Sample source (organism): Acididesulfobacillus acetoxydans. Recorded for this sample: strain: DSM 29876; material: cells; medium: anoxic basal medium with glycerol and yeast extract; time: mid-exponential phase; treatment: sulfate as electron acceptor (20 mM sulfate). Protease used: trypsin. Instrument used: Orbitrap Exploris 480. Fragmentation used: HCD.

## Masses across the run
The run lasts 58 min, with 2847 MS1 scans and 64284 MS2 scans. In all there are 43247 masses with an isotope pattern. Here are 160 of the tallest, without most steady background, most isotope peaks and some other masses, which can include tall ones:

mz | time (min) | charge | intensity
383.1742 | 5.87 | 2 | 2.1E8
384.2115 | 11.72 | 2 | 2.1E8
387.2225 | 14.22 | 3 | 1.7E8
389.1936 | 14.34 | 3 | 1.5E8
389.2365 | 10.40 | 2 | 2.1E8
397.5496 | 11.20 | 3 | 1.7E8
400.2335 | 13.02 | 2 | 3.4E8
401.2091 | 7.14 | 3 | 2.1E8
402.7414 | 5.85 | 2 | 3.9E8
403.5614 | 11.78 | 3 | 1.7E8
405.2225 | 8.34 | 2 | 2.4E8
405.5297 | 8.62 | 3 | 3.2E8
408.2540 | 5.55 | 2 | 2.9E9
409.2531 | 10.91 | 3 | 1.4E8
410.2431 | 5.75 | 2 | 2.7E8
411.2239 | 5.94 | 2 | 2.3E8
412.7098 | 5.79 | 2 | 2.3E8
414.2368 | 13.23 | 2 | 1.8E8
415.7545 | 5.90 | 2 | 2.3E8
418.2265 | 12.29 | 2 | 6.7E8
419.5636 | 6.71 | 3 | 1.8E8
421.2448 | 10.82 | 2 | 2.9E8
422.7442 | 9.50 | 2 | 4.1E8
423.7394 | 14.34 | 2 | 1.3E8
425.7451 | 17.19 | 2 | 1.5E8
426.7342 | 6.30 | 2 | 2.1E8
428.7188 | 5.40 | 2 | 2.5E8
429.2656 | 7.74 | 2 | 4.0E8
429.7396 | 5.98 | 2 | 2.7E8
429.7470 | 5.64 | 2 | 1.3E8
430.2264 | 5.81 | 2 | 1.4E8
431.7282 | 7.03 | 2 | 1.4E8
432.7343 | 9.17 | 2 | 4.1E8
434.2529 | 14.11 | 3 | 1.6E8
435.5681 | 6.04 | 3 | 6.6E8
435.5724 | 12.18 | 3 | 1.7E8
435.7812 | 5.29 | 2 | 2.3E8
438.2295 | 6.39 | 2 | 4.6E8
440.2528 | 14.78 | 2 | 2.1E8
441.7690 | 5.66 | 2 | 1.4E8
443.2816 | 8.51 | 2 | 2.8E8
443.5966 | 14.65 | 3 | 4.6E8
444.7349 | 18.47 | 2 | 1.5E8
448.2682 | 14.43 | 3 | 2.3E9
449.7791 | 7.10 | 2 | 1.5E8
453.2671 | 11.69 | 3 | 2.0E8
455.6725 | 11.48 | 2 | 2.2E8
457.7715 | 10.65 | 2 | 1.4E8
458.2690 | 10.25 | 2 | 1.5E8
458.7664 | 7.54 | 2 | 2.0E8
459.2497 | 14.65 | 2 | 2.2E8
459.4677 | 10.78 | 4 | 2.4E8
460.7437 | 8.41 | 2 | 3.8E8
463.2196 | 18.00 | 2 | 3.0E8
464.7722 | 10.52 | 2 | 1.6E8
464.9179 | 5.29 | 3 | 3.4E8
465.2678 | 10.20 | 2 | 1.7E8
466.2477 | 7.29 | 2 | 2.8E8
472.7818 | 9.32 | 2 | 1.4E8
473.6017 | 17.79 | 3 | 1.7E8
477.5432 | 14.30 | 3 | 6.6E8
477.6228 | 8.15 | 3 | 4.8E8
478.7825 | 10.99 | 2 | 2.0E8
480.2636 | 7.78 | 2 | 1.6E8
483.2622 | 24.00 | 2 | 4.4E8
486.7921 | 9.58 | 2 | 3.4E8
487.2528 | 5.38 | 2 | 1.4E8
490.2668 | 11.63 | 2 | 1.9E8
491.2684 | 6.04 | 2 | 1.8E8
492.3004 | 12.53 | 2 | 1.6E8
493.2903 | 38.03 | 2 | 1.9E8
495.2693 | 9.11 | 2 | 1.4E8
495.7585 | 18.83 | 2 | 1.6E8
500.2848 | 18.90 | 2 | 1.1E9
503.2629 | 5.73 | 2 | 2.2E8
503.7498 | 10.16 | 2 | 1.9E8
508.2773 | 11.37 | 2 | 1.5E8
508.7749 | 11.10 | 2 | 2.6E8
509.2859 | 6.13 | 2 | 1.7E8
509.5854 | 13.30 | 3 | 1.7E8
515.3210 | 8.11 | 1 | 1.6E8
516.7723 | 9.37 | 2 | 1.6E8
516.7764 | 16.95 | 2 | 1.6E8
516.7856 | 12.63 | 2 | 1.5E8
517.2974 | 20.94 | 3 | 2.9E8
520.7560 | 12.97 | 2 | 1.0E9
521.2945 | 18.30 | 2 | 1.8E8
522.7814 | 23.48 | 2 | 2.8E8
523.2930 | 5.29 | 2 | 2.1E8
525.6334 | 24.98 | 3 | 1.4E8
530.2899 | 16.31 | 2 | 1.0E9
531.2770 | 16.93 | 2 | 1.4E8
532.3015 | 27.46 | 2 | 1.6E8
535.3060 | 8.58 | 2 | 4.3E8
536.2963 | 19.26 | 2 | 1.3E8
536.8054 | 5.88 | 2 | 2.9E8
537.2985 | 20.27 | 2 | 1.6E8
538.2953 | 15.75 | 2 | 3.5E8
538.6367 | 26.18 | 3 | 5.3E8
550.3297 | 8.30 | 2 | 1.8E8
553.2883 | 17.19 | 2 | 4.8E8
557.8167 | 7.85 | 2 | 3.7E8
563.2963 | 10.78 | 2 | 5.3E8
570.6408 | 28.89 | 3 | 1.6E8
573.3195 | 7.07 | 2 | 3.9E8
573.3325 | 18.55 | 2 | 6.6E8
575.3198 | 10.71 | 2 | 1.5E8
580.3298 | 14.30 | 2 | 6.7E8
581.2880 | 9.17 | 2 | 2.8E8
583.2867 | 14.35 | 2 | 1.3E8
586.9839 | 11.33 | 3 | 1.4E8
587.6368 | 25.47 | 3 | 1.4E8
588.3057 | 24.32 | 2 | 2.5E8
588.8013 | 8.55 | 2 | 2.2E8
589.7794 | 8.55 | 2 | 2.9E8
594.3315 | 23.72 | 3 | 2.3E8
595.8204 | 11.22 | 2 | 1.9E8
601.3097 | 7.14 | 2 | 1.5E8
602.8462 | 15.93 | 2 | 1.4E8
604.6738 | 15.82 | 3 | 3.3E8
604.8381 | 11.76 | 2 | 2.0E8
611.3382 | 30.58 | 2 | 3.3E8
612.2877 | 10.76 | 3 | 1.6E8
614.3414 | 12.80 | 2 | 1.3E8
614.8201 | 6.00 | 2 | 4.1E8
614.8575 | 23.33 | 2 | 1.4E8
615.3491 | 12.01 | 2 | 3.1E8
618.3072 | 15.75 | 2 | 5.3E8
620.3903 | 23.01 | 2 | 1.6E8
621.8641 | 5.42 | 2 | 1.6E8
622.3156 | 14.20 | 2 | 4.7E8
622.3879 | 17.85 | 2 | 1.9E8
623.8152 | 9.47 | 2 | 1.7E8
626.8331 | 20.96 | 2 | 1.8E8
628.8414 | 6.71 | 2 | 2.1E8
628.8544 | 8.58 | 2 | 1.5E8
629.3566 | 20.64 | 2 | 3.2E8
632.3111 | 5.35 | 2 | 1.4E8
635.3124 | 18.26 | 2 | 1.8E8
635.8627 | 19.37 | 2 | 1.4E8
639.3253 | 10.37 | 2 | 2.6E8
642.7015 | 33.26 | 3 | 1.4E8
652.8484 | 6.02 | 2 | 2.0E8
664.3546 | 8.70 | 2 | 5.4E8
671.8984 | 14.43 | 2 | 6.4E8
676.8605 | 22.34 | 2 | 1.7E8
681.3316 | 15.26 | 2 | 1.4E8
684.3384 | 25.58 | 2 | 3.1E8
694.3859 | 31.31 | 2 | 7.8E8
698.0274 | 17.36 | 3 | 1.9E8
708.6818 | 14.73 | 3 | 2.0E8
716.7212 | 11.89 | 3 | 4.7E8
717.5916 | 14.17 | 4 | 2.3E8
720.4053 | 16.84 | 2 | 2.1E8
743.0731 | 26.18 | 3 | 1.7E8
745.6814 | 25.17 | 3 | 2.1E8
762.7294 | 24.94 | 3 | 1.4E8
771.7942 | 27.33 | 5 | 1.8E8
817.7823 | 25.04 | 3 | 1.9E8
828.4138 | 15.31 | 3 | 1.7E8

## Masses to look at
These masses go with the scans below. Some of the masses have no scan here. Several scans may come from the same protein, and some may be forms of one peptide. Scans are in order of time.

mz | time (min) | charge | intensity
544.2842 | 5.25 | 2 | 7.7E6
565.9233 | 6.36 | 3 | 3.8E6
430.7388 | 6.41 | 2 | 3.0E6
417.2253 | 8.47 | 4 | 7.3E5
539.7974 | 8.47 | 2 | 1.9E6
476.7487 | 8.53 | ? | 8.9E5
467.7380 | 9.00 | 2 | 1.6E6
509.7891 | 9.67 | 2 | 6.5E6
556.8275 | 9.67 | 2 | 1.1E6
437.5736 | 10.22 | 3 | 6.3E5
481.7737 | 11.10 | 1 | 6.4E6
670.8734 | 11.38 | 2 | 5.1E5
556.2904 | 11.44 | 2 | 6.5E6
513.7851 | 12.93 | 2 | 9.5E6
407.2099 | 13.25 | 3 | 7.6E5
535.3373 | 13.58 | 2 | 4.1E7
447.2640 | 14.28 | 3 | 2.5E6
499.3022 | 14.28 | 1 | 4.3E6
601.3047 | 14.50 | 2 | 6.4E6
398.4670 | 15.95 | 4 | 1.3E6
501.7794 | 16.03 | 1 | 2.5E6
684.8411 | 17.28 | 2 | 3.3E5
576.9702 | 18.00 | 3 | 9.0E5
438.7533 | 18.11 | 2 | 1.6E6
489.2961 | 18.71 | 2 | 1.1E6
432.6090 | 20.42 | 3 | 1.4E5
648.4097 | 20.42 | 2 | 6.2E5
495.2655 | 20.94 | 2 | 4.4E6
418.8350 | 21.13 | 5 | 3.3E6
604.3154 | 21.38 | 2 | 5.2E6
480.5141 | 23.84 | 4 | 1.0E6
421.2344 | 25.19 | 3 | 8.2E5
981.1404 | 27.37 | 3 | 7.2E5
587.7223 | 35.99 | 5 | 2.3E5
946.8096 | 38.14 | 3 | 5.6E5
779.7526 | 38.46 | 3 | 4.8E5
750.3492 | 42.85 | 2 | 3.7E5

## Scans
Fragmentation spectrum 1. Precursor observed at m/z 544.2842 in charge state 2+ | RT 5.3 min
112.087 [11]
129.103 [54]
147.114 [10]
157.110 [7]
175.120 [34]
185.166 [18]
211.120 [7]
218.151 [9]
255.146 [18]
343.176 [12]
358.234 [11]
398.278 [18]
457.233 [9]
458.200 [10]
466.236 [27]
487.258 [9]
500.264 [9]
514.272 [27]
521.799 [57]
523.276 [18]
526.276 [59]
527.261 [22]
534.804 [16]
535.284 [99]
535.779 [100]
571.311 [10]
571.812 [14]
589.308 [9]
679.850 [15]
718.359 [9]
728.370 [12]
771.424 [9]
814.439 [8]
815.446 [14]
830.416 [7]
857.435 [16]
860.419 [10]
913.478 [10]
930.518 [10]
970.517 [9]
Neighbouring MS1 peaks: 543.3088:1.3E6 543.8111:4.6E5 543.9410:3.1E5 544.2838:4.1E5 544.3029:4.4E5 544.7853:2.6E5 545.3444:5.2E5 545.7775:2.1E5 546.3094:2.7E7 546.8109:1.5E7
Annotated peaks:
112.09,immonium R-NH3
157.11,y1-H2O
175.12,y1
211.12,b2-NH3
343.18,b3
457.23,b8++
458.20,b4
535.28,p-H2O++
535.78,p-NH3++
728.37,y6-NH3
860.42,y7
Proposed peptide: ARDDRELGR
Estimated confidence: 95%
From: Benzoyl-CoA reductase subunit B (DEACI_1856, A0A8S0VWT2)

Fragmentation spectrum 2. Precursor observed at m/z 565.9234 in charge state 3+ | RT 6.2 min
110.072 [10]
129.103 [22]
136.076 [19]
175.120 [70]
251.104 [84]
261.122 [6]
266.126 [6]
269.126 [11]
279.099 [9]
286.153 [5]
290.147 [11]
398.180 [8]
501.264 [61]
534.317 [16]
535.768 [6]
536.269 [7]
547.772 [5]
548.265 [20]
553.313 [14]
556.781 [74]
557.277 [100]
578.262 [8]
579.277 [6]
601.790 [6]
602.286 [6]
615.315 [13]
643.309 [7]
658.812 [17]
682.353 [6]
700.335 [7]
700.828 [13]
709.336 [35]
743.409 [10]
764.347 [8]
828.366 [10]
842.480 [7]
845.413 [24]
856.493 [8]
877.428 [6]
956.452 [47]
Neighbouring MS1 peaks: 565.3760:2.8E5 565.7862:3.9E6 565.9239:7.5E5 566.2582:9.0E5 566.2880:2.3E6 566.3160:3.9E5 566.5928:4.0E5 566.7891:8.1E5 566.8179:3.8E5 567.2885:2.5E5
Annotated peaks:
110.07,immonium H
136.08,immonium Y
251.10,a2
261.12,y3
279.10,b2
398.18,y4
601.79,y11++
602.29,y11++ iso1
658.81,y12++
700.34,y13-H2O++
700.83,y13-NH3++
709.34,y13++
764.35,y7
877.43,y8
Proposed peptide: DYTNSTHLTHQHQGG
Estimated confidence: 99%
From: Coat F domain (DEACI_0531, A0A8S0W716)
Likely interfering peptide: ERYESYKR, 2+, precursor 565.79. Ions: y1 175.12, b2 286.15, y4 553.31, b4 578.26, y5 682.35, b7 956.45

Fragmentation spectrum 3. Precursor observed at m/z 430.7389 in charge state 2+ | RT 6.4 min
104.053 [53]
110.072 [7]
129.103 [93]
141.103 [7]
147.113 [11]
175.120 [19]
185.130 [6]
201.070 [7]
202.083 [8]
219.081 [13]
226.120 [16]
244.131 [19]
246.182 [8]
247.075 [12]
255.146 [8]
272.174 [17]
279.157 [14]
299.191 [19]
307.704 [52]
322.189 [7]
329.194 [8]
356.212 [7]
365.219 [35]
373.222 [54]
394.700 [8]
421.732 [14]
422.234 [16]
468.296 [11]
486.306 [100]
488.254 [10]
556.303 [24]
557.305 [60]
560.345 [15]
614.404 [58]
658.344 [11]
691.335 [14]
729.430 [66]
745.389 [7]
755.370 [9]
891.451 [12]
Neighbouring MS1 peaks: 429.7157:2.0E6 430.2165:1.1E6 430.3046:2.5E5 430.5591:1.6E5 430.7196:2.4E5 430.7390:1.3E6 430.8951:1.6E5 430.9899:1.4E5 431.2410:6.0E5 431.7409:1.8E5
Annotated peaks:
104.05,immonium M
175.12,y1
219.08,a2
244.13,int DK
247.08,b2
255.15,y2-NH3
272.17,y2
299.19,y5-NH3++
307.70,y5++
356.21,y6-H2O++
365.22,y6++
373.22,y3
421.73,p-H2O++
422.23,p-H2O++ iso1
468.30,y4-H2O
486.31,y4
488.25,b4
614.40,y5
729.43,y6
Proposed peptide: MDKLTPR
Estimated confidence: 99%
From: Uroporphyrinogen decarboxylase (DEACI_1566, A0A8S0VWI6)

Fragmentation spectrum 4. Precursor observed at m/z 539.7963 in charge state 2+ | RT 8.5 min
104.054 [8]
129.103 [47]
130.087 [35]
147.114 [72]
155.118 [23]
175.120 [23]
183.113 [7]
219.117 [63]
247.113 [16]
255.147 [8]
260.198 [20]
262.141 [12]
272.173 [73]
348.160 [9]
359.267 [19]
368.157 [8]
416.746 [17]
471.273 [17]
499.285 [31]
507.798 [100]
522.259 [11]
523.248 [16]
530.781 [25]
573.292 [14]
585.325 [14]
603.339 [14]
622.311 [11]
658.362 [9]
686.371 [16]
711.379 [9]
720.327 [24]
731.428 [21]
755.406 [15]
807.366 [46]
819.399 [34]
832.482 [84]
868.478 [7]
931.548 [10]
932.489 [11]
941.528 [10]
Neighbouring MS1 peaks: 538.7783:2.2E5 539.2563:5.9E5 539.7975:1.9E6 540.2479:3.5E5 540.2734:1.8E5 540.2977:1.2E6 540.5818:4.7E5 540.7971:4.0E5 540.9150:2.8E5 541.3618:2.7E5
Annotated peaks:
104.05,immonium M
129.10,y1-H2O
130.09,y1-NH3
147.11,y1
183.11,b2-CH4SO
219.12,a2
247.11,b2
260.20,y2
348.16,b3
359.27,y3
416.75,y7++
507.80,p-CH4SO++
585.33,y5-H2O
603.34,y5
720.33,b6
731.43,y6
819.40,b7
832.48,y7
868.48,b8-CH4SO
931.55,y8
932.49,b8
Proposed peptide: M[Oxidation]VTKEDVLK
Estimated confidence: 99%
From: Glutamine synthetase (DEACI_1897, A0A8S0VWU5)

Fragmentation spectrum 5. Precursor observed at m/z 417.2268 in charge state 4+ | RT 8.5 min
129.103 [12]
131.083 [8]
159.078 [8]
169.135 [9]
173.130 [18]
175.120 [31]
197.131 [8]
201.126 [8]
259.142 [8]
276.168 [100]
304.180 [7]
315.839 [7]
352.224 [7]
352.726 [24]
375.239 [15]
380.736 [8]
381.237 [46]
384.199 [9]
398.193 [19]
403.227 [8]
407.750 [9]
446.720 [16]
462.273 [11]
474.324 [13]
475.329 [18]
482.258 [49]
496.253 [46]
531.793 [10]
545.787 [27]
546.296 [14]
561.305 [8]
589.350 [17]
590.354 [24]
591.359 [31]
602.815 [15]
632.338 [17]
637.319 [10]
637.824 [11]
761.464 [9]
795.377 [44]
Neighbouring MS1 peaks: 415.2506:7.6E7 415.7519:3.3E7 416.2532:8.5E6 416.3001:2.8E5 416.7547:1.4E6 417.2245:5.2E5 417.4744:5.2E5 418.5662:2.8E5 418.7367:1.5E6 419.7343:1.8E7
Annotated peaks:
131.08,a2
159.08,b2
169.14,int PV-CO
173.13,int TV-CO
175.12,y1
197.13,int PV
201.13,int TV
259.14,y2-NH3
276.17,y2
375.24,y3
398.19,b7++
446.72,b8++
462.27,y4
496.25,b9++
545.79,b10++
602.82,b11++
637.32,b12-H2O++
637.82,b12-NH3++
795.38,b7
Proposed peptide: GTVDREHPVVNSVTR
Estimated confidence: 99%
From: NADH-quinone oxidoreductase (DEACI_0889, A0A8S0WHH3)

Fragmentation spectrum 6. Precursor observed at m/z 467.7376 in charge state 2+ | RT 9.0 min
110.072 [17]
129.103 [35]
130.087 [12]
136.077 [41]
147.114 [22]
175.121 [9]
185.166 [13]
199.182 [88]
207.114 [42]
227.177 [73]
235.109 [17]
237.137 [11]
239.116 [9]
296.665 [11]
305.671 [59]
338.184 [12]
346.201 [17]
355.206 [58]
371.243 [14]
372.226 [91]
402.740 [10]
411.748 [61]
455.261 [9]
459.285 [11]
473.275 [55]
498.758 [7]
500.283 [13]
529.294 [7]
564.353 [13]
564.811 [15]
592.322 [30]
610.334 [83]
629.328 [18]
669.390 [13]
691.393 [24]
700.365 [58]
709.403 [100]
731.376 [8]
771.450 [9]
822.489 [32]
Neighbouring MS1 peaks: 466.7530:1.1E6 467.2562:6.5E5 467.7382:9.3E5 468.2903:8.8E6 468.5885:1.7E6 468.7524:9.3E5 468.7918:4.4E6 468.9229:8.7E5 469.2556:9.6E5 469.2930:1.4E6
Annotated peaks:
136.08,immonium Y
175.12,y1
207.11,a2
235.11,b2
371.24,y3
500.28,y4
629.33,y5
700.37,y6
Proposed peptide: AYAEEPVR
Estimated confidence: 99%
From: Benzoyl-CoA reductase subunit B (DEACI_1856, A0A8S0VWT2)
Likely interfering peptide: ILVHTPGAK, 2+, precursor 468.29. Ions: y1 147.11, b2 227.18, y4 372.23, y5 473.28, b5 564.35, y6 610.33, y7 709.40, y8 822.49

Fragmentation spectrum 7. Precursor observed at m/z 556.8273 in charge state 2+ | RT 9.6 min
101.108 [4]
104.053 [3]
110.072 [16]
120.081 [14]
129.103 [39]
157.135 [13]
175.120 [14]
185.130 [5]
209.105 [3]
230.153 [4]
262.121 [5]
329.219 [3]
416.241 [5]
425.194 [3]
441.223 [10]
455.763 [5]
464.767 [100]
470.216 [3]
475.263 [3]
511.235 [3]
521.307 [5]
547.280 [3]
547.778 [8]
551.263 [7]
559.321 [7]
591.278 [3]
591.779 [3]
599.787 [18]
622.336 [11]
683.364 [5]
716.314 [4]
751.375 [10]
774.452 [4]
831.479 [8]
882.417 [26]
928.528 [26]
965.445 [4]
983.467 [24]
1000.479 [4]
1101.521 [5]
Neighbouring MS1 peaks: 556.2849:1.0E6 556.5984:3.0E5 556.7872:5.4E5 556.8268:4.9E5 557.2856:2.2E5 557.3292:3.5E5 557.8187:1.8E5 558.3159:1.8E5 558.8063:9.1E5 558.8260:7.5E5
Annotated peaks:
101.11,immonium K
157.14,a2
175.12,y1
185.13,b2
416.24,y8++
455.76,y9-H2O++
464.77,y9++
521.31,y10++
559.32,y5
774.45,y7
831.48,y8
928.53,y9
Proposed peptide: ALPGSKAELAR
Estimated confidence: 99%
From: Uroporphyrinogen decarboxylase (DEACI_1566, A0A8S0VWI6)
Likely interfering peptide: KTMEFATQR, 2+, precursor 556.28. Ions: b2 230.15, y4 475.26, y5 622.34, y6 751.38, y7 882.42, y8 983.47

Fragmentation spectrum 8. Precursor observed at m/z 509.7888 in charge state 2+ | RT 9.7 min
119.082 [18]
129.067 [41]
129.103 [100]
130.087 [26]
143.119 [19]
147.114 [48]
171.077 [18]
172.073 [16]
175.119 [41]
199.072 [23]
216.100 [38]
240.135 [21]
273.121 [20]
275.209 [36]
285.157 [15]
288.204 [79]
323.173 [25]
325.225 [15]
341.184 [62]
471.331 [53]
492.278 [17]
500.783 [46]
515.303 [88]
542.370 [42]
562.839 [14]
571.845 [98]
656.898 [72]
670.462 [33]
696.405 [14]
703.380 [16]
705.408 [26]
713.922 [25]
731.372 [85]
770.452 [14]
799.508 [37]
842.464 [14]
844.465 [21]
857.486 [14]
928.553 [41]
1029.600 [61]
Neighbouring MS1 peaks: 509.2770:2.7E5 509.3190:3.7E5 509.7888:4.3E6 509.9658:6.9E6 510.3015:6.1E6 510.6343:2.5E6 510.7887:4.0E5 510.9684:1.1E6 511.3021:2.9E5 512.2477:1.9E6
Annotated peaks:
175.12,y1
288.20,y2
500.78,p-H2O++
731.37,b7
770.45,y6-NH3
844.47,b8
857.49,y7-NH3
Proposed peptide: GSSTRIELR
Estimated confidence: 90%
From: Glutamine synthetase (DEACI_1897, A0A8S0VWU5)

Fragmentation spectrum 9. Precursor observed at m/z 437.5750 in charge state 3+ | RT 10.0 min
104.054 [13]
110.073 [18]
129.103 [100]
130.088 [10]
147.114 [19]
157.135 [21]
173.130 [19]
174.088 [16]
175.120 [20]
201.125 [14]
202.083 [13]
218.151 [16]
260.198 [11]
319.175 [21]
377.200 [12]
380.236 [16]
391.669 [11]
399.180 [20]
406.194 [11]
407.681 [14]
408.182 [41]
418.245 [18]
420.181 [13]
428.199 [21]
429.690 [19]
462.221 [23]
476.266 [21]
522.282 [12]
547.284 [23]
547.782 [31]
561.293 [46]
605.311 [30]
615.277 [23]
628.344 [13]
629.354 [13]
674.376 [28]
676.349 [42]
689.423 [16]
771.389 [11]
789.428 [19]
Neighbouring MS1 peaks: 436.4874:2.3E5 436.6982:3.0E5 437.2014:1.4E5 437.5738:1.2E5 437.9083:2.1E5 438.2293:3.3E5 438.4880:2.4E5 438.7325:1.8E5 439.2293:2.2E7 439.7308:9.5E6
Annotated peaks:
104.05,immonium M
110.07,immonium H
175.12,y1
377.20,y3
476.27,y4
522.28,b5
547.28,y10-H2O++
547.78,y10-NH3++
605.31,y5
676.35,y6
789.43,y7
Proposed peptide: AKQGHLAEVMAR
Estimated confidence: 99%
From: FAD-dependent pyridine nucleotide-disulfide oxidoreductase (DEACI_1029, A0A8S0XAV8)

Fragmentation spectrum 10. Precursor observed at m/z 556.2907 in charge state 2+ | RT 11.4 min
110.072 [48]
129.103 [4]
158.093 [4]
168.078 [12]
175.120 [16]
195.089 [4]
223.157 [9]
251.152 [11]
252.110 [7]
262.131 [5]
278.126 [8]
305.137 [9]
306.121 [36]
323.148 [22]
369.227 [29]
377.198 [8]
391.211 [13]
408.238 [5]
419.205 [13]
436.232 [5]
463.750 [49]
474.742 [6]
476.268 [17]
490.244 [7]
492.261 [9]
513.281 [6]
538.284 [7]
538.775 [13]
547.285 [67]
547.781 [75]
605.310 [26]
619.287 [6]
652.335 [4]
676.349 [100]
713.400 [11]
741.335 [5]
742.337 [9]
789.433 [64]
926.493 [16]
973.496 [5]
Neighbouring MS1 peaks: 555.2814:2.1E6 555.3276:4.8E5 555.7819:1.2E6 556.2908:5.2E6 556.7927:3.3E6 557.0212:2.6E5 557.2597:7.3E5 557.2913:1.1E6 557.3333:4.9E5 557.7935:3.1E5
Relative to scan 9, this peptide measures about 199.14 Da lighter. Shared peaks include that scan's y1, y3, y4, y5, y6 and y7. Moved by the same mass: scan 9's b5 to 323.15 (b3 here).
Annotated peaks:
110.07,immonium H
158.09,a2
168.08,b2-H2O
175.12,y1
195.09,int GH
223.16,int HL-CO
251.15,int HL
305.14,b3-H2O
306.12,b3-NH3
323.15,b3
377.20,y3
408.24,a4
419.21,b4-NH3
436.23,b4
463.75,y8++
476.27,y4
490.24,b5-NH3
492.26,y9++
547.29,p-H2O++
547.78,p-NH3++
605.31,y5
619.29,b6-NH3
676.35,y6
789.43,y7
926.49,y8
Proposed peptide: QGHLAEVMAR
Estimated confidence: 99%
From: FAD-dependent pyridine nucleotide-disulfide oxidoreductase (DEACI_1029, A0A8S0XAV8)

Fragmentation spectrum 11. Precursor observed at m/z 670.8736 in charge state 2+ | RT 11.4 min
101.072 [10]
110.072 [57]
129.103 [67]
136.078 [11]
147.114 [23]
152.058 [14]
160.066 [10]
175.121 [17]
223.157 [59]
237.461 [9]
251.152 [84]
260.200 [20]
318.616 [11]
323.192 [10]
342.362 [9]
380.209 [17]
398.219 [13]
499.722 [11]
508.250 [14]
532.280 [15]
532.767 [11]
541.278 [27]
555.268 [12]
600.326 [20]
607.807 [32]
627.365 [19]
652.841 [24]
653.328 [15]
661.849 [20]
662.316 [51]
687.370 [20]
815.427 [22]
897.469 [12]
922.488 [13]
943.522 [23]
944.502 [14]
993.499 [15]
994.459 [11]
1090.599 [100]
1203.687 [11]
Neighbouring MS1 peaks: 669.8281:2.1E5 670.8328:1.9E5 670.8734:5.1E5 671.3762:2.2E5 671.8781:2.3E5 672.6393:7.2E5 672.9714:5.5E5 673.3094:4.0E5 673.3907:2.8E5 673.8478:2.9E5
Annotated peaks:
101.07,immonium Q
110.07,immonium H
129.10,y1-H2O
147.11,y1
223.16,a2
251.15,b2
260.20,y2
380.21,b3-H2O
398.22,b3
532.28,b9-H2O++
532.77,b9-NH3++
541.28,b9++
600.33,y5
687.37,y6
815.43,y7
943.52,y8
1090.60,y9
1203.69,y10
Proposed peptide: HLFKQSPNELK
Estimated confidence: 99%
From: Germination protease (gpr, A0A8S0X6Q4)

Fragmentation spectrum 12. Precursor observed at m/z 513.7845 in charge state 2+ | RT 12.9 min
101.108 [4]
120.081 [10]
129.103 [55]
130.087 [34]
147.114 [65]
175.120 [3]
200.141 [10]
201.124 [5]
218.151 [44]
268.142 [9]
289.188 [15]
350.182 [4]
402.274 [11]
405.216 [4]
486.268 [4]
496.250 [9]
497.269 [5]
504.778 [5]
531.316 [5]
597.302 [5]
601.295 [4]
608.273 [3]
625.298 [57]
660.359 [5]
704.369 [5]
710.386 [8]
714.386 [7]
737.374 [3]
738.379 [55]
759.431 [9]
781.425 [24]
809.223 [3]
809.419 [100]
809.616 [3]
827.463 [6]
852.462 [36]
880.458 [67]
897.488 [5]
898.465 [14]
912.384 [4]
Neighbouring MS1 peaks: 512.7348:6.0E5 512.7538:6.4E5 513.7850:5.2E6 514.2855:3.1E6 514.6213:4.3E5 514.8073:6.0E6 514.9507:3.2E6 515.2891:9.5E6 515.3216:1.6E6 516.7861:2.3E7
Annotated peaks:
101.11,immonium K
129.10,y1-H2O
130.09,y1-NH3
147.11,y1
200.14,y2-H2O
201.12,y2-NH3
218.15,y2
268.14,b2
289.19,y3
350.18,b3-NH3
402.27,y4
405.22,b7++
496.25,b4
504.78,p-H2O++
531.32,y5
597.30,a5
608.27,b5-NH3
625.30,b5
660.36,y6
710.39,a6
738.38,b6
759.43,y7
781.43,a7
809.42,b7
852.46,a8
880.46,b8
Proposed peptide: [Gln->pyro-Glu]-QRVEELAAK
Estimated confidence: 99%
From: NADH-quinone oxidoreductase (DEACI_0889, A0A8S0WHH3)

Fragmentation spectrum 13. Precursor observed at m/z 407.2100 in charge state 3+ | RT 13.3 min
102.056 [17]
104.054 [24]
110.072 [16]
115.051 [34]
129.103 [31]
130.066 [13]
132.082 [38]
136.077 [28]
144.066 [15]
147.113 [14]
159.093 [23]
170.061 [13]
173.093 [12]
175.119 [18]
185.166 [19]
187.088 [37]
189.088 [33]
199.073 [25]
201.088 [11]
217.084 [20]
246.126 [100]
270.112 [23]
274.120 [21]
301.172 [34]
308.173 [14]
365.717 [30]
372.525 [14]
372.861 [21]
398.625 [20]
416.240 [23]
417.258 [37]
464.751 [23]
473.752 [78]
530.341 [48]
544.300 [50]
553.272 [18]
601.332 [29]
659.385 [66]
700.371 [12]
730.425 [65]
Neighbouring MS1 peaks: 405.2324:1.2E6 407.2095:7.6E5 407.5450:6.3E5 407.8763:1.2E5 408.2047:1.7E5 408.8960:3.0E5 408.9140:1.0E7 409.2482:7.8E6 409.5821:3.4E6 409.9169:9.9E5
Annotated peaks:
102.06,immonium E
129.10,y1-H2O
147.11,y1
159.09,immonium W
173.09,int TA
189.09,int DT-CO
199.07,int DT-H2O
201.09,int AE
217.08,int DT
246.13,a2
274.12,b2
365.72,y6++
416.24,y7++
417.26,y3
464.75,y8-H2O++
473.75,y8++
530.34,y4
659.39,y5
730.43,y6
Proposed peptide: SWDTAEINRK
Estimated confidence: 99%
From: Uncharacterized protein (DEACI_2648, A0A8S0VXJ7)

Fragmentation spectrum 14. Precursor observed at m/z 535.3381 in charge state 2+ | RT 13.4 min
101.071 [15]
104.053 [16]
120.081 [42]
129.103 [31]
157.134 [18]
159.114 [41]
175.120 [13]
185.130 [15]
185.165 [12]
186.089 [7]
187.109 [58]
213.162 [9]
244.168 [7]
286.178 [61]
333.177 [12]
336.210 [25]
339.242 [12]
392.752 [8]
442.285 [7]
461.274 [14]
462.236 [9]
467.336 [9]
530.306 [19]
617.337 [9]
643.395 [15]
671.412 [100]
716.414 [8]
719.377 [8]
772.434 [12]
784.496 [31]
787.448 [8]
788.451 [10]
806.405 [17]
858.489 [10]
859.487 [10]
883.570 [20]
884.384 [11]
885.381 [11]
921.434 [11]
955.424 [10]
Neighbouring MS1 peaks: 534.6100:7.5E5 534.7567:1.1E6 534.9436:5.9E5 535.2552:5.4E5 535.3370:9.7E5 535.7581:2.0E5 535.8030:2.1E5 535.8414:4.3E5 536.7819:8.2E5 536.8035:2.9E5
Annotated peaks:
159.11,a2
185.17,int VL-CO
187.11,b2
213.16,int VL
286.18,b3
333.18,y3
336.21,y6++
339.24,int PLK
392.75,y7++
442.29,y8++
461.27,y4
467.34,int PLKK
671.41,y6
784.50,y7
883.57,y8
Proposed peptide: SVVLPLKKGE
Estimated confidence: 99%
From: NADH-quinone oxidoreductase (DEACI_0889, A0A8S0WHH3)
Likely interfering peptide: MGQVEAQAAVNAEKR, 3+, precursor 534.61. Ions: y1 175.12, y5 617.34, y6 716.41, y7 787.45, y8 858.49

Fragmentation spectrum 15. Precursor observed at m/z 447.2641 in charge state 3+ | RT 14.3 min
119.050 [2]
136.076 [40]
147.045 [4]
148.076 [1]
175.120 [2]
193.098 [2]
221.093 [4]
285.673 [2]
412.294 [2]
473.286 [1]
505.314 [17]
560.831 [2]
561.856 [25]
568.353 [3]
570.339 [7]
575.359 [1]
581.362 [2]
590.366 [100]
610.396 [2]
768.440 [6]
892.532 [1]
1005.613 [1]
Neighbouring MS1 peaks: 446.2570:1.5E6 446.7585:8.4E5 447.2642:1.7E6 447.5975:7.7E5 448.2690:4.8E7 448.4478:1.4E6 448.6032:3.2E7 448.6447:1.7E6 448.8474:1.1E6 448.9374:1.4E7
Annotated peaks: -
Proposed peptide: unknown

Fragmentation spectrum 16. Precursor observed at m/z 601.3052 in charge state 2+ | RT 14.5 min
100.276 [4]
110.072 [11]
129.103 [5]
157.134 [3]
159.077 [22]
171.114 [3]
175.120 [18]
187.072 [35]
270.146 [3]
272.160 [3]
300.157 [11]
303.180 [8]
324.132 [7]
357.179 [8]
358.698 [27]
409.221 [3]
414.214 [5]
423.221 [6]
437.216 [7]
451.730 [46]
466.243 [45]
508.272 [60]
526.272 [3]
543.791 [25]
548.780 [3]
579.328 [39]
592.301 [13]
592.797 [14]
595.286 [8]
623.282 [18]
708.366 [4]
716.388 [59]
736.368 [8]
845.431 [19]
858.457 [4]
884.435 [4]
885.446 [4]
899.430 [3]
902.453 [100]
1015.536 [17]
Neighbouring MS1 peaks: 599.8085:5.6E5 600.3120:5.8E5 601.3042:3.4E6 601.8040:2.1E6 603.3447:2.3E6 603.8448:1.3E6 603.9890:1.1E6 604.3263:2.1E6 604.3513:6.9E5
Annotated peaks:
110.07,immonium H
159.08,a2
171.11,int LG
175.12,y1
187.07,b2
272.16,a3
300.16,b3
303.18,y2
324.13,int GEH
357.18,b4
358.70,y5++
414.21,y6-H2O++
423.22,y6++
437.22,int LGEH
451.73,y7++
466.24,y3
508.27,y8++
543.79,y9++
579.33,y4
592.30,p-H2O++
592.80,p-NH3++
595.29,a6
623.28,b6
716.39,y5
736.37,b7
845.43,y6
884.44,y7-H2O
899.43,b8
902.45,y7
1015.54,y8
Proposed peptide: DALGEHIYQR
Estimated confidence: 99%
From: Glutamine synthetase (DEACI_1897, A0A8S0VWU5)

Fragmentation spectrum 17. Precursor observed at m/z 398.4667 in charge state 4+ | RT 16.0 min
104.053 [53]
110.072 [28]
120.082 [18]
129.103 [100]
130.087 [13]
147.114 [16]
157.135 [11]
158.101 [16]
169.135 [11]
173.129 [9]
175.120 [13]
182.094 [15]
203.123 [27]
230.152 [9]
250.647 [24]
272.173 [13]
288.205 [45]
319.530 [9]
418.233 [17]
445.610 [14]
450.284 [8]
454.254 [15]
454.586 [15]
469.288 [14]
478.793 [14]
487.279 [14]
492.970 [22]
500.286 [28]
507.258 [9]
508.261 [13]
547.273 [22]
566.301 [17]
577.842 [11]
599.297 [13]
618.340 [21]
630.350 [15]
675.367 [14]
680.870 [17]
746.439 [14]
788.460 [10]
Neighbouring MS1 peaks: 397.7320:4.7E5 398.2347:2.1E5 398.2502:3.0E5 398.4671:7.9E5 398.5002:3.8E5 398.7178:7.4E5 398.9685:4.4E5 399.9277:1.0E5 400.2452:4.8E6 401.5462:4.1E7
Annotated peaks:
104.05,immonium M
129.10,y1-H2O
130.09,y1-NH3
147.11,y1
203.12,a2
418.23,y4
454.25,y12+++
454.59,y12+++ iso1
487.28,y13+++
547.27,y5
566.30,y10++
630.35,y11++
675.37,y6
680.87,y12++
788.46,y7
Proposed peptide: MVTKEDVLKEAAEK
Estimated confidence: 99%
From: Glutamine synthetase (DEACI_1897, A0A8S0VWU5)

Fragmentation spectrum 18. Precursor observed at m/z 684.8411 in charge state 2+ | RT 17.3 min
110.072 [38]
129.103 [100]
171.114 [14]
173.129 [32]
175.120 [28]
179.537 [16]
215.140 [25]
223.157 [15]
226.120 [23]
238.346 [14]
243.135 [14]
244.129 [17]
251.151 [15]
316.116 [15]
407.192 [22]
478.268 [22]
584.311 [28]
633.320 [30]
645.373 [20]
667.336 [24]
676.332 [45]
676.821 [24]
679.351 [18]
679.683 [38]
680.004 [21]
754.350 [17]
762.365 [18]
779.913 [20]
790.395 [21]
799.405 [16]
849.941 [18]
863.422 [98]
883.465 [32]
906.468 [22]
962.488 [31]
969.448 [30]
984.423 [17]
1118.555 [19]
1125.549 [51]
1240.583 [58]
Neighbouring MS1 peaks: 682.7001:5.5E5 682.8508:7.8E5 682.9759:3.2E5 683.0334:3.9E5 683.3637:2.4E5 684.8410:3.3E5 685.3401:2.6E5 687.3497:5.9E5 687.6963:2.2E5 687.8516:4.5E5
Annotated peaks:
175.12,y1
226.12,b2-H2O
244.13,b2
407.19,b3
633.32,y5
676.33,p-NH3++
762.37,y6
863.42,y7
962.49,y8
1125.55,y9
1240.58,y10
Proposed peptide: KDYVTESLEER
Estimated confidence: 99%
From: NADH-quinone oxidoreductase (DEACI_0889, A0A8S0WHH3)

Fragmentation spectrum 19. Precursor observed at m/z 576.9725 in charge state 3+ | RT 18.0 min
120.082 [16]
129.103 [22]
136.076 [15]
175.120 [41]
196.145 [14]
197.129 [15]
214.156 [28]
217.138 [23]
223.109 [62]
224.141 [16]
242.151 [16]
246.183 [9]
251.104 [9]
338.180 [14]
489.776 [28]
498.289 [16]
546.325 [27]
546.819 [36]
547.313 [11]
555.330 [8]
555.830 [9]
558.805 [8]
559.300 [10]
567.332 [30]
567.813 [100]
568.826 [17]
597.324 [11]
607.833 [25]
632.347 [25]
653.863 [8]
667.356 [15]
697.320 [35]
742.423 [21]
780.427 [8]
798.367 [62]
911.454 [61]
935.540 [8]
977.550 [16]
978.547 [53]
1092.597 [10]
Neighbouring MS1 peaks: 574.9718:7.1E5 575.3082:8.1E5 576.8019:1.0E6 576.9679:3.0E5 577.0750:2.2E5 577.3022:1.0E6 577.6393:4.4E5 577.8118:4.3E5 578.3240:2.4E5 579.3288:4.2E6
Annotated peaks:
136.08,immonium Y
175.12,y1
223.11,a2
251.10,b2
489.78,y8++
597.32,y10++
653.86,y11++
667.36,y5
978.55,y8
1092.60,y9
Proposed peptide: SYTAITNPTINSYKR
Estimated confidence: 99%
From: Glutamine synthetase (DEACI_1897, A0A8S0VWU5)

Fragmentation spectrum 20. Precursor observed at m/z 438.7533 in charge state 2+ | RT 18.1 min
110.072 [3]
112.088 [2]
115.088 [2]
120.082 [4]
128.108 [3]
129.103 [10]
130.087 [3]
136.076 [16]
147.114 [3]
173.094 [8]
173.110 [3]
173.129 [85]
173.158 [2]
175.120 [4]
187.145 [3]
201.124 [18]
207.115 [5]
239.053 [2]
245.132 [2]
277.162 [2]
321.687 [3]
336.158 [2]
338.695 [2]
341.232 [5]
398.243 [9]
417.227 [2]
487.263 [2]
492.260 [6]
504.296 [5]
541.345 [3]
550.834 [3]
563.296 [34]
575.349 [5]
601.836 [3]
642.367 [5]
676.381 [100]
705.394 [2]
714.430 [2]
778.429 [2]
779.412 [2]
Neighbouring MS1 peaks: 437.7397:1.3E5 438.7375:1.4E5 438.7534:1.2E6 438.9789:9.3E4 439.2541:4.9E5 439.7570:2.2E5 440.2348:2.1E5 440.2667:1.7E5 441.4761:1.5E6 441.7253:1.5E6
Annotated peaks:
112.09,immonium R-NH3
136.08,immonium Y
173.09,y2
173.13,a2
201.12,b2
336.16,y3
338.70,y6++
341.23,int LAR
417.23,int RYP
492.26,y4
504.30,int LARY
541.35,b5
563.30,y5
676.38,y6
Proposed peptide: SILARYPG
Estimated confidence: 99%
From: HAD hydrolase, IA, variant 1 (DEACI_1096, A0A8S0VW71)

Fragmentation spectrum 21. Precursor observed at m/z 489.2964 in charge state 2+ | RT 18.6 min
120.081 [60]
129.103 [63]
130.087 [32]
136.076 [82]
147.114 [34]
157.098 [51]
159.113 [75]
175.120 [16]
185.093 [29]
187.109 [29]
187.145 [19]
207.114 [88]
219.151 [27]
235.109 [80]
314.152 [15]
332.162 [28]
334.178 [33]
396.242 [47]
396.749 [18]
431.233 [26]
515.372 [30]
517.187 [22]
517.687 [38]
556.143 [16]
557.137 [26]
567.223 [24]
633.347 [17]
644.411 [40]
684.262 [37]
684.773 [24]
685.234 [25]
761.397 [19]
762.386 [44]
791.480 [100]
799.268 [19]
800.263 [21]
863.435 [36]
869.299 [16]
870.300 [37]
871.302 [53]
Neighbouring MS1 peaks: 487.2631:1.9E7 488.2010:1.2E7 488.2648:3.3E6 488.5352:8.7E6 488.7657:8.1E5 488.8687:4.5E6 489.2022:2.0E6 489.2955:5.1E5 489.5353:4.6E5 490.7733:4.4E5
Annotated peaks:
120.08,immonium F
159.11,a2
175.12,y1
187.11,b2
334.18,b3
396.24,y6++
515.37,y4
644.41,y5
791.48,y6
Proposed peptide: SVFEIVKR
Estimated confidence: 95%
From: Methyltransferase domain protein (DEACI_2035, A0A8S0VXR8)

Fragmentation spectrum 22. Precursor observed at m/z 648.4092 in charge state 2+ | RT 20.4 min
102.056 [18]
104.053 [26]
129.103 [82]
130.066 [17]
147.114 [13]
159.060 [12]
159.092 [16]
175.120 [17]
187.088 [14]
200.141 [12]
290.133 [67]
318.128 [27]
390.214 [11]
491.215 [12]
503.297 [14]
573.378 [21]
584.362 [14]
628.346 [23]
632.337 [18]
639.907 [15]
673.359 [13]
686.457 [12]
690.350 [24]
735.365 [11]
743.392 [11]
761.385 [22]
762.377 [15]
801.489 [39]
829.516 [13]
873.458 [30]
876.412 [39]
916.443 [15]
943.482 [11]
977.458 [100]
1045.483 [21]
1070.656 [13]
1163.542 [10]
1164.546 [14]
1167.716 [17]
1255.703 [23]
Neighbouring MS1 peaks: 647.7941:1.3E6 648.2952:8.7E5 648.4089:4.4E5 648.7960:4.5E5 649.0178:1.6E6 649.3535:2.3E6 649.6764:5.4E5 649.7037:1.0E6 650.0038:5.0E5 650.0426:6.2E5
Annotated peaks:
129.10,y1-H2O
147.11,y1
200.14,y2-H2O
584.36,y12++
829.52,y8
1070.66,y11
1167.72,y12
Proposed peptide: KPAGILVTAINAK
Estimated confidence: 90%
From: Monosaccharide ABC transporter substrate-binding protein, CUT2 (DEACI_1451, A0A8S0W2M5)
Likely interfering peptide: MWTDEEIQSR, 2+, precursor 647.79. Ions: y1 175.12, b2 318.13, y3 390.21, y4 503.30, y5 632.34, y6 761.39, y7 876.41, y8 977.46, y9 1163.54

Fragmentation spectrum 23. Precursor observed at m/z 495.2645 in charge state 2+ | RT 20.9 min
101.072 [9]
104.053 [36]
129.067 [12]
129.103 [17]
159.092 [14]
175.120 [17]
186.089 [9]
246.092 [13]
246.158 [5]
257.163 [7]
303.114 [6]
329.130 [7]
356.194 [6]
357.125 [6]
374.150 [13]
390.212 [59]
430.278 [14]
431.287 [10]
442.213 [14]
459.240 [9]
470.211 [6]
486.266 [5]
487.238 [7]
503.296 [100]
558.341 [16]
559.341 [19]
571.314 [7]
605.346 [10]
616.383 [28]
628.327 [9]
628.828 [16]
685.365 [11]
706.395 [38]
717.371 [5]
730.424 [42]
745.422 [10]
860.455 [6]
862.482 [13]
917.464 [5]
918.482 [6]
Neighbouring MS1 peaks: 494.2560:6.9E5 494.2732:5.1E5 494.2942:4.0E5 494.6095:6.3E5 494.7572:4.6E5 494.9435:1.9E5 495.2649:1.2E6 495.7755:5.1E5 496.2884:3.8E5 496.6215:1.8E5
Annotated peaks:
101.07,a2
104.05,immonium M
129.07,b2
175.12,y1
246.09,int MN
303.11,int GMN
357.13,b4-NH3
374.15,b4
390.21,y4
459.24,a5
470.21,b5-NH3
486.27,p-H2O++
487.24,b5
503.30,y5
616.38,y6
730.42,y7
918.48,y9
Proposed peptide: AGMNILGTGR
Estimated confidence: 99%
From: HAD phosphatase, IIIA (DEACI_1528, A0A8S0Y345)

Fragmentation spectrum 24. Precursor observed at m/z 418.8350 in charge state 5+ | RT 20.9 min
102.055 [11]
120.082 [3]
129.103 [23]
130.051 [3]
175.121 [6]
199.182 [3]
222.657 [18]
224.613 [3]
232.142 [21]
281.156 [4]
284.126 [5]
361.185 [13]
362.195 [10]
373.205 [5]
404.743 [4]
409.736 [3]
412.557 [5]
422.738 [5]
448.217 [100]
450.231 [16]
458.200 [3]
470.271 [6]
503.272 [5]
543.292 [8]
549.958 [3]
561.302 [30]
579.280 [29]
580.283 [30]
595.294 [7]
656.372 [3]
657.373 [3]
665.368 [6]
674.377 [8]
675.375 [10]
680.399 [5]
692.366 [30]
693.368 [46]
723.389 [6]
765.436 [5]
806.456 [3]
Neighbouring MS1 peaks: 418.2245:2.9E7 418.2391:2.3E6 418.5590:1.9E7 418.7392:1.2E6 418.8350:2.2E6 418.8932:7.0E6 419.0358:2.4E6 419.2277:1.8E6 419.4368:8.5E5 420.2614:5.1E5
Annotated peaks:
102.06,immonium E
120.08,immonium F
175.12,y1
224.61,y4++
281.16,y5++
448.22,y4
543.29,y5-H2O
561.30,y5
665.37,b11++
Proposed peptide: QIREVSGFLEK[Acetyl]ISLGSER
Estimated confidence: 45%
Other contenders: [Acetyl]-QIREVSGFLEKISLGSER, probability 10%
Same sequence; the site is what is uncertain.
From: Ketose-bisphosphate aldolase, class-II (DEACI_0069, A0A8S0XUI0), if the peptide is right

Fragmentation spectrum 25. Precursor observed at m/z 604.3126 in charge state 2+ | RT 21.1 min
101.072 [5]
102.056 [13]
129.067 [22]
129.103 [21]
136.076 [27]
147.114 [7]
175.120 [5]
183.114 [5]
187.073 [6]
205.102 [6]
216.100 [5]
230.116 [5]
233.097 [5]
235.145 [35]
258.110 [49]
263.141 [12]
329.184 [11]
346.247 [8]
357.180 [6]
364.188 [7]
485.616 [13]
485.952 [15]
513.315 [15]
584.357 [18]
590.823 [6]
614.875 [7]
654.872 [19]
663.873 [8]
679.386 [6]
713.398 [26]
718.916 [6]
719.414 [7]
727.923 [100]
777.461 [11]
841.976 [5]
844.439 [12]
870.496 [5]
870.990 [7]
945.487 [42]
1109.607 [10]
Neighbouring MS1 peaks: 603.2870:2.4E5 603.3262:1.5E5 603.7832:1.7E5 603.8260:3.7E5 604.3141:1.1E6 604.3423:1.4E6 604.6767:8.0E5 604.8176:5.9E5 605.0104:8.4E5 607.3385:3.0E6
Annotated peaks:
101.07,immonium Q
102.06,immonium E
136.08,immonium Y
175.12,y1
235.15,a2
263.14,b2
364.19,b3
513.32,y4
584.36,y5
713.40,y6
844.44,y7
945.49,y8
Proposed peptide: YVTMEAPQIR
Estimated confidence: 99%
From: Germination protease (gpr, A0A8S0X6Q4)

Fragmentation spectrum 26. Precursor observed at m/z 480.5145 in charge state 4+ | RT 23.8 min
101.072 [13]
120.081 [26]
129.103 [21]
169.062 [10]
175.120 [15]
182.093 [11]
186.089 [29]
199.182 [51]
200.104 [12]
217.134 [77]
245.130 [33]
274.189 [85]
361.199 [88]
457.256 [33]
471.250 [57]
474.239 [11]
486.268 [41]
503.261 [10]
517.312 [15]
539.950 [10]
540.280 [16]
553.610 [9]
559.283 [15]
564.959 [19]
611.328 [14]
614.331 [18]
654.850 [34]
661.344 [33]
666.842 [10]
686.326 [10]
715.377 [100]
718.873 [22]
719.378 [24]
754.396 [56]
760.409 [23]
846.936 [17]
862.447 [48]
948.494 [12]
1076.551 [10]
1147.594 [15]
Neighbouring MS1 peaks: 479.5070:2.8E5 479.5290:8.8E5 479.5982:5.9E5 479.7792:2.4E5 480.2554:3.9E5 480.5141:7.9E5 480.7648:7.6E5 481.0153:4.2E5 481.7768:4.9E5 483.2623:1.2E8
Annotated peaks:
101.07,immonium Q
175.12,y1
199.18,a2
361.20,y2
503.26,y12+++
564.96,y14+++
611.33,y9++
654.85,y10++
718.87,y11++
719.38,y11++ iso1
754.40,y12++
846.94,y14++
Proposed peptide: IIGQAQSHLLRPEDWR
Estimated confidence: 90%
From: Elongator protein 3/MiaB/NifB (DEACI_1031, A0A8S0W266)

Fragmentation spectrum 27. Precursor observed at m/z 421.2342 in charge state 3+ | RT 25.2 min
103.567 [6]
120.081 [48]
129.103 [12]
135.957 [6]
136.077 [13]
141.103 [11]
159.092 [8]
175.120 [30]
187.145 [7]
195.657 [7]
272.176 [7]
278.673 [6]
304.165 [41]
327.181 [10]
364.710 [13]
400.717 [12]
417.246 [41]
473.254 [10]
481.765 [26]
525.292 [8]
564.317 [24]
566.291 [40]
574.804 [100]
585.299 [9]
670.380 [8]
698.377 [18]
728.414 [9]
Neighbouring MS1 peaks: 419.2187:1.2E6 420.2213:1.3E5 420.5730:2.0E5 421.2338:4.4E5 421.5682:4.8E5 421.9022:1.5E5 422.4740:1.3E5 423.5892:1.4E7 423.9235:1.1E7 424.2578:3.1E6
Annotated peaks:
120.08,immonium F
159.09,immonium W
175.12,y1
272.18,a2
304.17,y2
417.25,y3
473.25,y8-NH3++
481.77,y8++
564.32,y4
566.29,y9-NH3++
574.80,y9++
670.38,a6
698.38,b6
Proposed peptide: LWRGANFLER
Estimated confidence: 99%
From: NADH-quinone oxidoreductase (DEACI_0889, A0A8S0WHH3)

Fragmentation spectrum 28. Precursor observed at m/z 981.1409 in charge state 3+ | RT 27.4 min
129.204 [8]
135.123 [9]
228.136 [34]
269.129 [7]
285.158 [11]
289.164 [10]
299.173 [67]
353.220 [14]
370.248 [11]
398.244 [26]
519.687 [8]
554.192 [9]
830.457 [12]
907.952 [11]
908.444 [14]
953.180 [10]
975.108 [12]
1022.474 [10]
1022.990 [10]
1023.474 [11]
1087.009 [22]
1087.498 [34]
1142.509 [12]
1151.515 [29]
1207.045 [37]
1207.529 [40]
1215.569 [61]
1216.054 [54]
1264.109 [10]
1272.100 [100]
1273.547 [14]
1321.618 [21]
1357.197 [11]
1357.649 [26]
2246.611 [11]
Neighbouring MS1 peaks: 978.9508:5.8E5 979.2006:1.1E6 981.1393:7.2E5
Annotated peaks:
228.14,b2
285.16,int NAV
289.16,y2
299.17,b3
370.25,a4
398.24,b4
907.95,y14++
1022.47,y16++
1087.01,y17++
1142.51,y18-H2O++
1151.52,y18++
1207.05,y19-NH3++
1215.57,y19++
1272.10,y20++
1321.62,y21++
Proposed peptide: INAVLQEENDELEQENRELQQENR as its M+1 isotope
Estimated confidence: 90%
From: Uncharacterized protein (DEACI_2648, A0A8S0VXJ7)

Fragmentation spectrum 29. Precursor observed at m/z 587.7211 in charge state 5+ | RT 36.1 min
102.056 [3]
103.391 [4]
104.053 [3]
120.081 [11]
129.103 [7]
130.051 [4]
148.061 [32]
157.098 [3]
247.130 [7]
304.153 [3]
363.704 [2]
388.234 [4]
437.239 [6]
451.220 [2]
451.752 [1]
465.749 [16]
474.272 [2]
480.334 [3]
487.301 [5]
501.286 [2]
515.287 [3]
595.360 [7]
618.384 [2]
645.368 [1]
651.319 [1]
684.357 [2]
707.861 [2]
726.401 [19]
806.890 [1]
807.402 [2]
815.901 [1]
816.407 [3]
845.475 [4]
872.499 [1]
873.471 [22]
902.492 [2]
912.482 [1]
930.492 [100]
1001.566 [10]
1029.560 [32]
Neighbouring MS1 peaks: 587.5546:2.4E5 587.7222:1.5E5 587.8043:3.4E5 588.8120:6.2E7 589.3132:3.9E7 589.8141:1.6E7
Annotated peaks: -
Proposed peptide: no peptide assigned

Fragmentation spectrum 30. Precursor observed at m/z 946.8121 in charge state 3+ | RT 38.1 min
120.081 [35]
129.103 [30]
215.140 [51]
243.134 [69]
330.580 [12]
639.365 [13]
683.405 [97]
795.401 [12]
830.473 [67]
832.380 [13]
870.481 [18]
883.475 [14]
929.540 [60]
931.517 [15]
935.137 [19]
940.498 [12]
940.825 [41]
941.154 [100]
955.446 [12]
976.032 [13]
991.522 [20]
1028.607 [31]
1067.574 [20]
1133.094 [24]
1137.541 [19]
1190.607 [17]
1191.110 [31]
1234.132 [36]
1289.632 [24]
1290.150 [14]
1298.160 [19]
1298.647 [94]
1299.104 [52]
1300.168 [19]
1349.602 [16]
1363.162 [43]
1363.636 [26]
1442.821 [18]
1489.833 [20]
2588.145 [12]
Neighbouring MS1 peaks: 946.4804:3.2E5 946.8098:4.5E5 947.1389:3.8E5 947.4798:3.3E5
Annotated peaks: -
Proposed peptide: unassigned

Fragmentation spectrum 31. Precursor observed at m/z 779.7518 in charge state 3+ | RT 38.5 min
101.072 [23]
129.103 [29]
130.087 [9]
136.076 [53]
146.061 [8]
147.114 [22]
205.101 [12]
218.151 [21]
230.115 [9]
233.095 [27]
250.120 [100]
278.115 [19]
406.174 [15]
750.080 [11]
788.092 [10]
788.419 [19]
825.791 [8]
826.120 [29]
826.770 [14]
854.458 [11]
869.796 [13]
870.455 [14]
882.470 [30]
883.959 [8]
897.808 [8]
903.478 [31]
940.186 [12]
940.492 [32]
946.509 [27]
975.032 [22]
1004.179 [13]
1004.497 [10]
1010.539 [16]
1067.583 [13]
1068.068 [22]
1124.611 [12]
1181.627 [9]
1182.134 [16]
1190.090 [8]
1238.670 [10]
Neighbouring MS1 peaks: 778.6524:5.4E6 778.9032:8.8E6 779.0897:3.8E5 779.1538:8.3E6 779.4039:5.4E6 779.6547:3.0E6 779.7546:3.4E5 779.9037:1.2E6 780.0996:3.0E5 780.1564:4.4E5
Annotated peaks:
101.07,immonium Q
129.10,y1-H2O
130.09,y1-NH3
147.11,y1
205.10,b2
882.47,y19++
946.51,b21++
975.03,b22++
Proposed peptide: FGAIAGGIASALAGGAMSKLFGGGQK
Estimated confidence: 35%
From: Microvirus H protein (Pilot protein) (DEACI_1787, A0ABM9RCS9), if the peptide is right

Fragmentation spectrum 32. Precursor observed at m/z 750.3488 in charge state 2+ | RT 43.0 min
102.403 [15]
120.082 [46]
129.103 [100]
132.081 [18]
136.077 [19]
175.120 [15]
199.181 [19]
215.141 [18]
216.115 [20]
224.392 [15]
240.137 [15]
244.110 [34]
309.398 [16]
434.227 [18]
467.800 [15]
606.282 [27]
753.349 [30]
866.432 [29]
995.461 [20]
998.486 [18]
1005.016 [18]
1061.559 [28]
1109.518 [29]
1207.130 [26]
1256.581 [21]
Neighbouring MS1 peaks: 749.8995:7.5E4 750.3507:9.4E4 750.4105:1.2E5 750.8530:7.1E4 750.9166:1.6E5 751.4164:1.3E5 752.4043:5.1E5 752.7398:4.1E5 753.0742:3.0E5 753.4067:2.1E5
Annotated peaks:
120.08,immonium F
129.10,y1-H2O
216.12,a2
244.11,b2
434.23,y4
606.28,y6
753.35,y7
866.43,y8
995.46,y9
1109.52,y10
1256.58,y11
Proposed peptide: GWFNELFGDEGTK
Estimated confidence: 99%
From: Coat F domain (DEACI_0531, A0A8S0W716)

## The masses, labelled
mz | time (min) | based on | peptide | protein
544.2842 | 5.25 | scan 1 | ARDDRELGR | Benzoyl-CoA reductase subunit B (A0A8S0VWT2)
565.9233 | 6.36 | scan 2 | DYTNSTHLTHQHQGG | Coat F domain (A0A8S0W716)
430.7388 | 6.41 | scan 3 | MDKLTPR | Uroporphyrinogen decarboxylase (A0A8S0VWI6)
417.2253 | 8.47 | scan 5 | GTVDREHPVVNSVTR | NADH-quinone oxidoreductase (A0A8S0WHH3)
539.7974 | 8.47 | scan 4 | M[Oxidation]VTKEDVLK | Glutamine synthetase (A0A8S0VWU5)
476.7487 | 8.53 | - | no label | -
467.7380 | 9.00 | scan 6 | AYAEEPVR | Benzoyl-CoA reductase subunit B (A0A8S0VWT2)
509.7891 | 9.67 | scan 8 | GSSTRIELR | Glutamine synthetase (A0A8S0VWU5)
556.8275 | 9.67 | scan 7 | ALPGSKAELAR | Uroporphyrinogen decarboxylase (A0A8S0VWI6)
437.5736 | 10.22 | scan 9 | AKQGHLAEVMAR | FAD-dependent pyridine nucleotide-disulfide oxidoreductase (A0A8S0XAV8)
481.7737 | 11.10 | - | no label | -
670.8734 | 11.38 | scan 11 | HLFKQSPNELK | gpr
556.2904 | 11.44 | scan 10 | QGHLAEVMAR | FAD-dependent pyridine nucleotide-disulfide oxidoreductase (A0A8S0XAV8)
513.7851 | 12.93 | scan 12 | [Gln->pyro-Glu]-QRVEELAAK | NADH-quinone oxidoreductase (A0A8S0WHH3)
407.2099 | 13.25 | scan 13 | SWDTAEINRK | Uncharacterized protein (A0A8S0VXJ7)
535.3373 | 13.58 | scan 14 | SVVLPLKKGE | NADH-quinone oxidoreductase (A0A8S0WHH3)
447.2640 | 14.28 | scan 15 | no label | -
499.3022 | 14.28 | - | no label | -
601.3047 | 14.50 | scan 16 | DALGEHIYQR | Glutamine synthetase (A0A8S0VWU5)
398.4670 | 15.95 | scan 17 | MVTKEDVLKEAAEK | Glutamine synthetase (A0A8S0VWU5)
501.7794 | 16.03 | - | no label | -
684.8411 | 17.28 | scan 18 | KDYVTESLEER | NADH-quinone oxidoreductase (A0A8S0WHH3)
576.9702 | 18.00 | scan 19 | SYTAITNPTINSYKR | Glutamine synthetase (A0A8S0VWU5)
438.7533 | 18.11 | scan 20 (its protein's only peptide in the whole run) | SILARYPG | HAD hydrolase, IA, variant 1 (A0A8S0VW71) (rests on one peptide)
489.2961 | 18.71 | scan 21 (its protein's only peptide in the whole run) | SVFEIVKR | Methyltransferase domain protein (A0A8S0VXR8) (rests on one peptide)
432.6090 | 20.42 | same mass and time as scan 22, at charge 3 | KPAGILVTAINAK | Monosaccharide ABC transporter substrate-binding protein, CUT2 (A0A8S0W2M5)
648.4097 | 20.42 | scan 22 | KPAGILVTAINAK | Monosaccharide ABC transporter substrate-binding protein, CUT2 (A0A8S0W2M5)
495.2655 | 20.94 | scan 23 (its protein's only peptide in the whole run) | AGMNILGTGR | HAD phosphatase, IIIA (A0A8S0Y345) (rests on one peptide)
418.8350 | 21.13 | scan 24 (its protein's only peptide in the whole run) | QIREVSGFLEK[Acetyl]ISLGSER (only a guess) | Ketose-bisphosphate aldolase, class-II (A0A8S0XUI0), if the peptide is right (rests on one peptide)
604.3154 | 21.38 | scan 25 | YVTMEAPQIR | gpr
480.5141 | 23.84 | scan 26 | IIGQAQSHLLRPEDWR | Elongator protein 3/MiaB/NifB (A0A8S0W266)
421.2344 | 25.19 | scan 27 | LWRGANFLER | NADH-quinone oxidoreductase (A0A8S0WHH3)
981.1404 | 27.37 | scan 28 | INAVLQEENDELEQENRELQQENR as its M+1 isotope | Uncharacterized protein (A0A8S0VXJ7)
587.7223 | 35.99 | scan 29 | no label | -
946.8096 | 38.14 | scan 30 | no label | -
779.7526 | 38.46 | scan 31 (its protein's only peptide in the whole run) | FGAIAGGIASALAGGAMSKLFGGGQK (only a guess) | Microvirus H protein (Pilot protein) (A0ABM9RCS9), if the peptide is right (rests on one peptide)
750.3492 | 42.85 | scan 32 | GWFNELFGDEGTK | Coat F domain (A0A8S0W716)

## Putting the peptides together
- Scans 1 and 6: 2 peptides of Benzoyl-CoA reductase subunit B (DEACI_1856, A0A8S0VWT2). These scans cover residues 183-191 and 388-395 of its 409 residues.
- Scans 2 and 32: 2 peptides of Coat F domain (DEACI_0531, A0A8S0W716). These scans cover residues 2-14 and 88-102 of its 102 residues.
- Scans 3 and 7: 2 peptides of Uroporphyrinogen decarboxylase (DEACI_1566, A0A8S0VWI6). These scans cover residues 1-7 and 320-330 of its 381 residues.
- Scans 4, 8, 16, 17 and 19: 5 peptides of Glutamine synthetase (DEACI_1897, A0A8S0VWU5). These scans cover residues 1-14, 281-295, 324-332 and 404-413 of its 441 residues.
- Scans 5, 12, 14, 18 and 27: 5 peptides of NADH-quinone oxidoreductase (DEACI_0889, A0A8S0WHH3). These scans cover residues 9-17, 87-111 and 143-163 of its 163 residues.
- Scans 9 and 10: 2 peptides of FAD-dependent pyridine nucleotide-disulfide oxidoreductase (DEACI_1029, A0A8S0XAV8). These scans cover residues 299-310 of its 389 residues.
- Scans 11 and 25: 2 peptides of Germination protease (gpr, A0A8S0X6Q4). These scans cover residues 68-77 and 135-145 of its 328 residues.
- Scans 13 and 28: 2 peptides of Uncharacterized protein (DEACI_2648, A0A8S0VXJ7). These scans cover residues 39-48 and 59-82 of its 105 residues.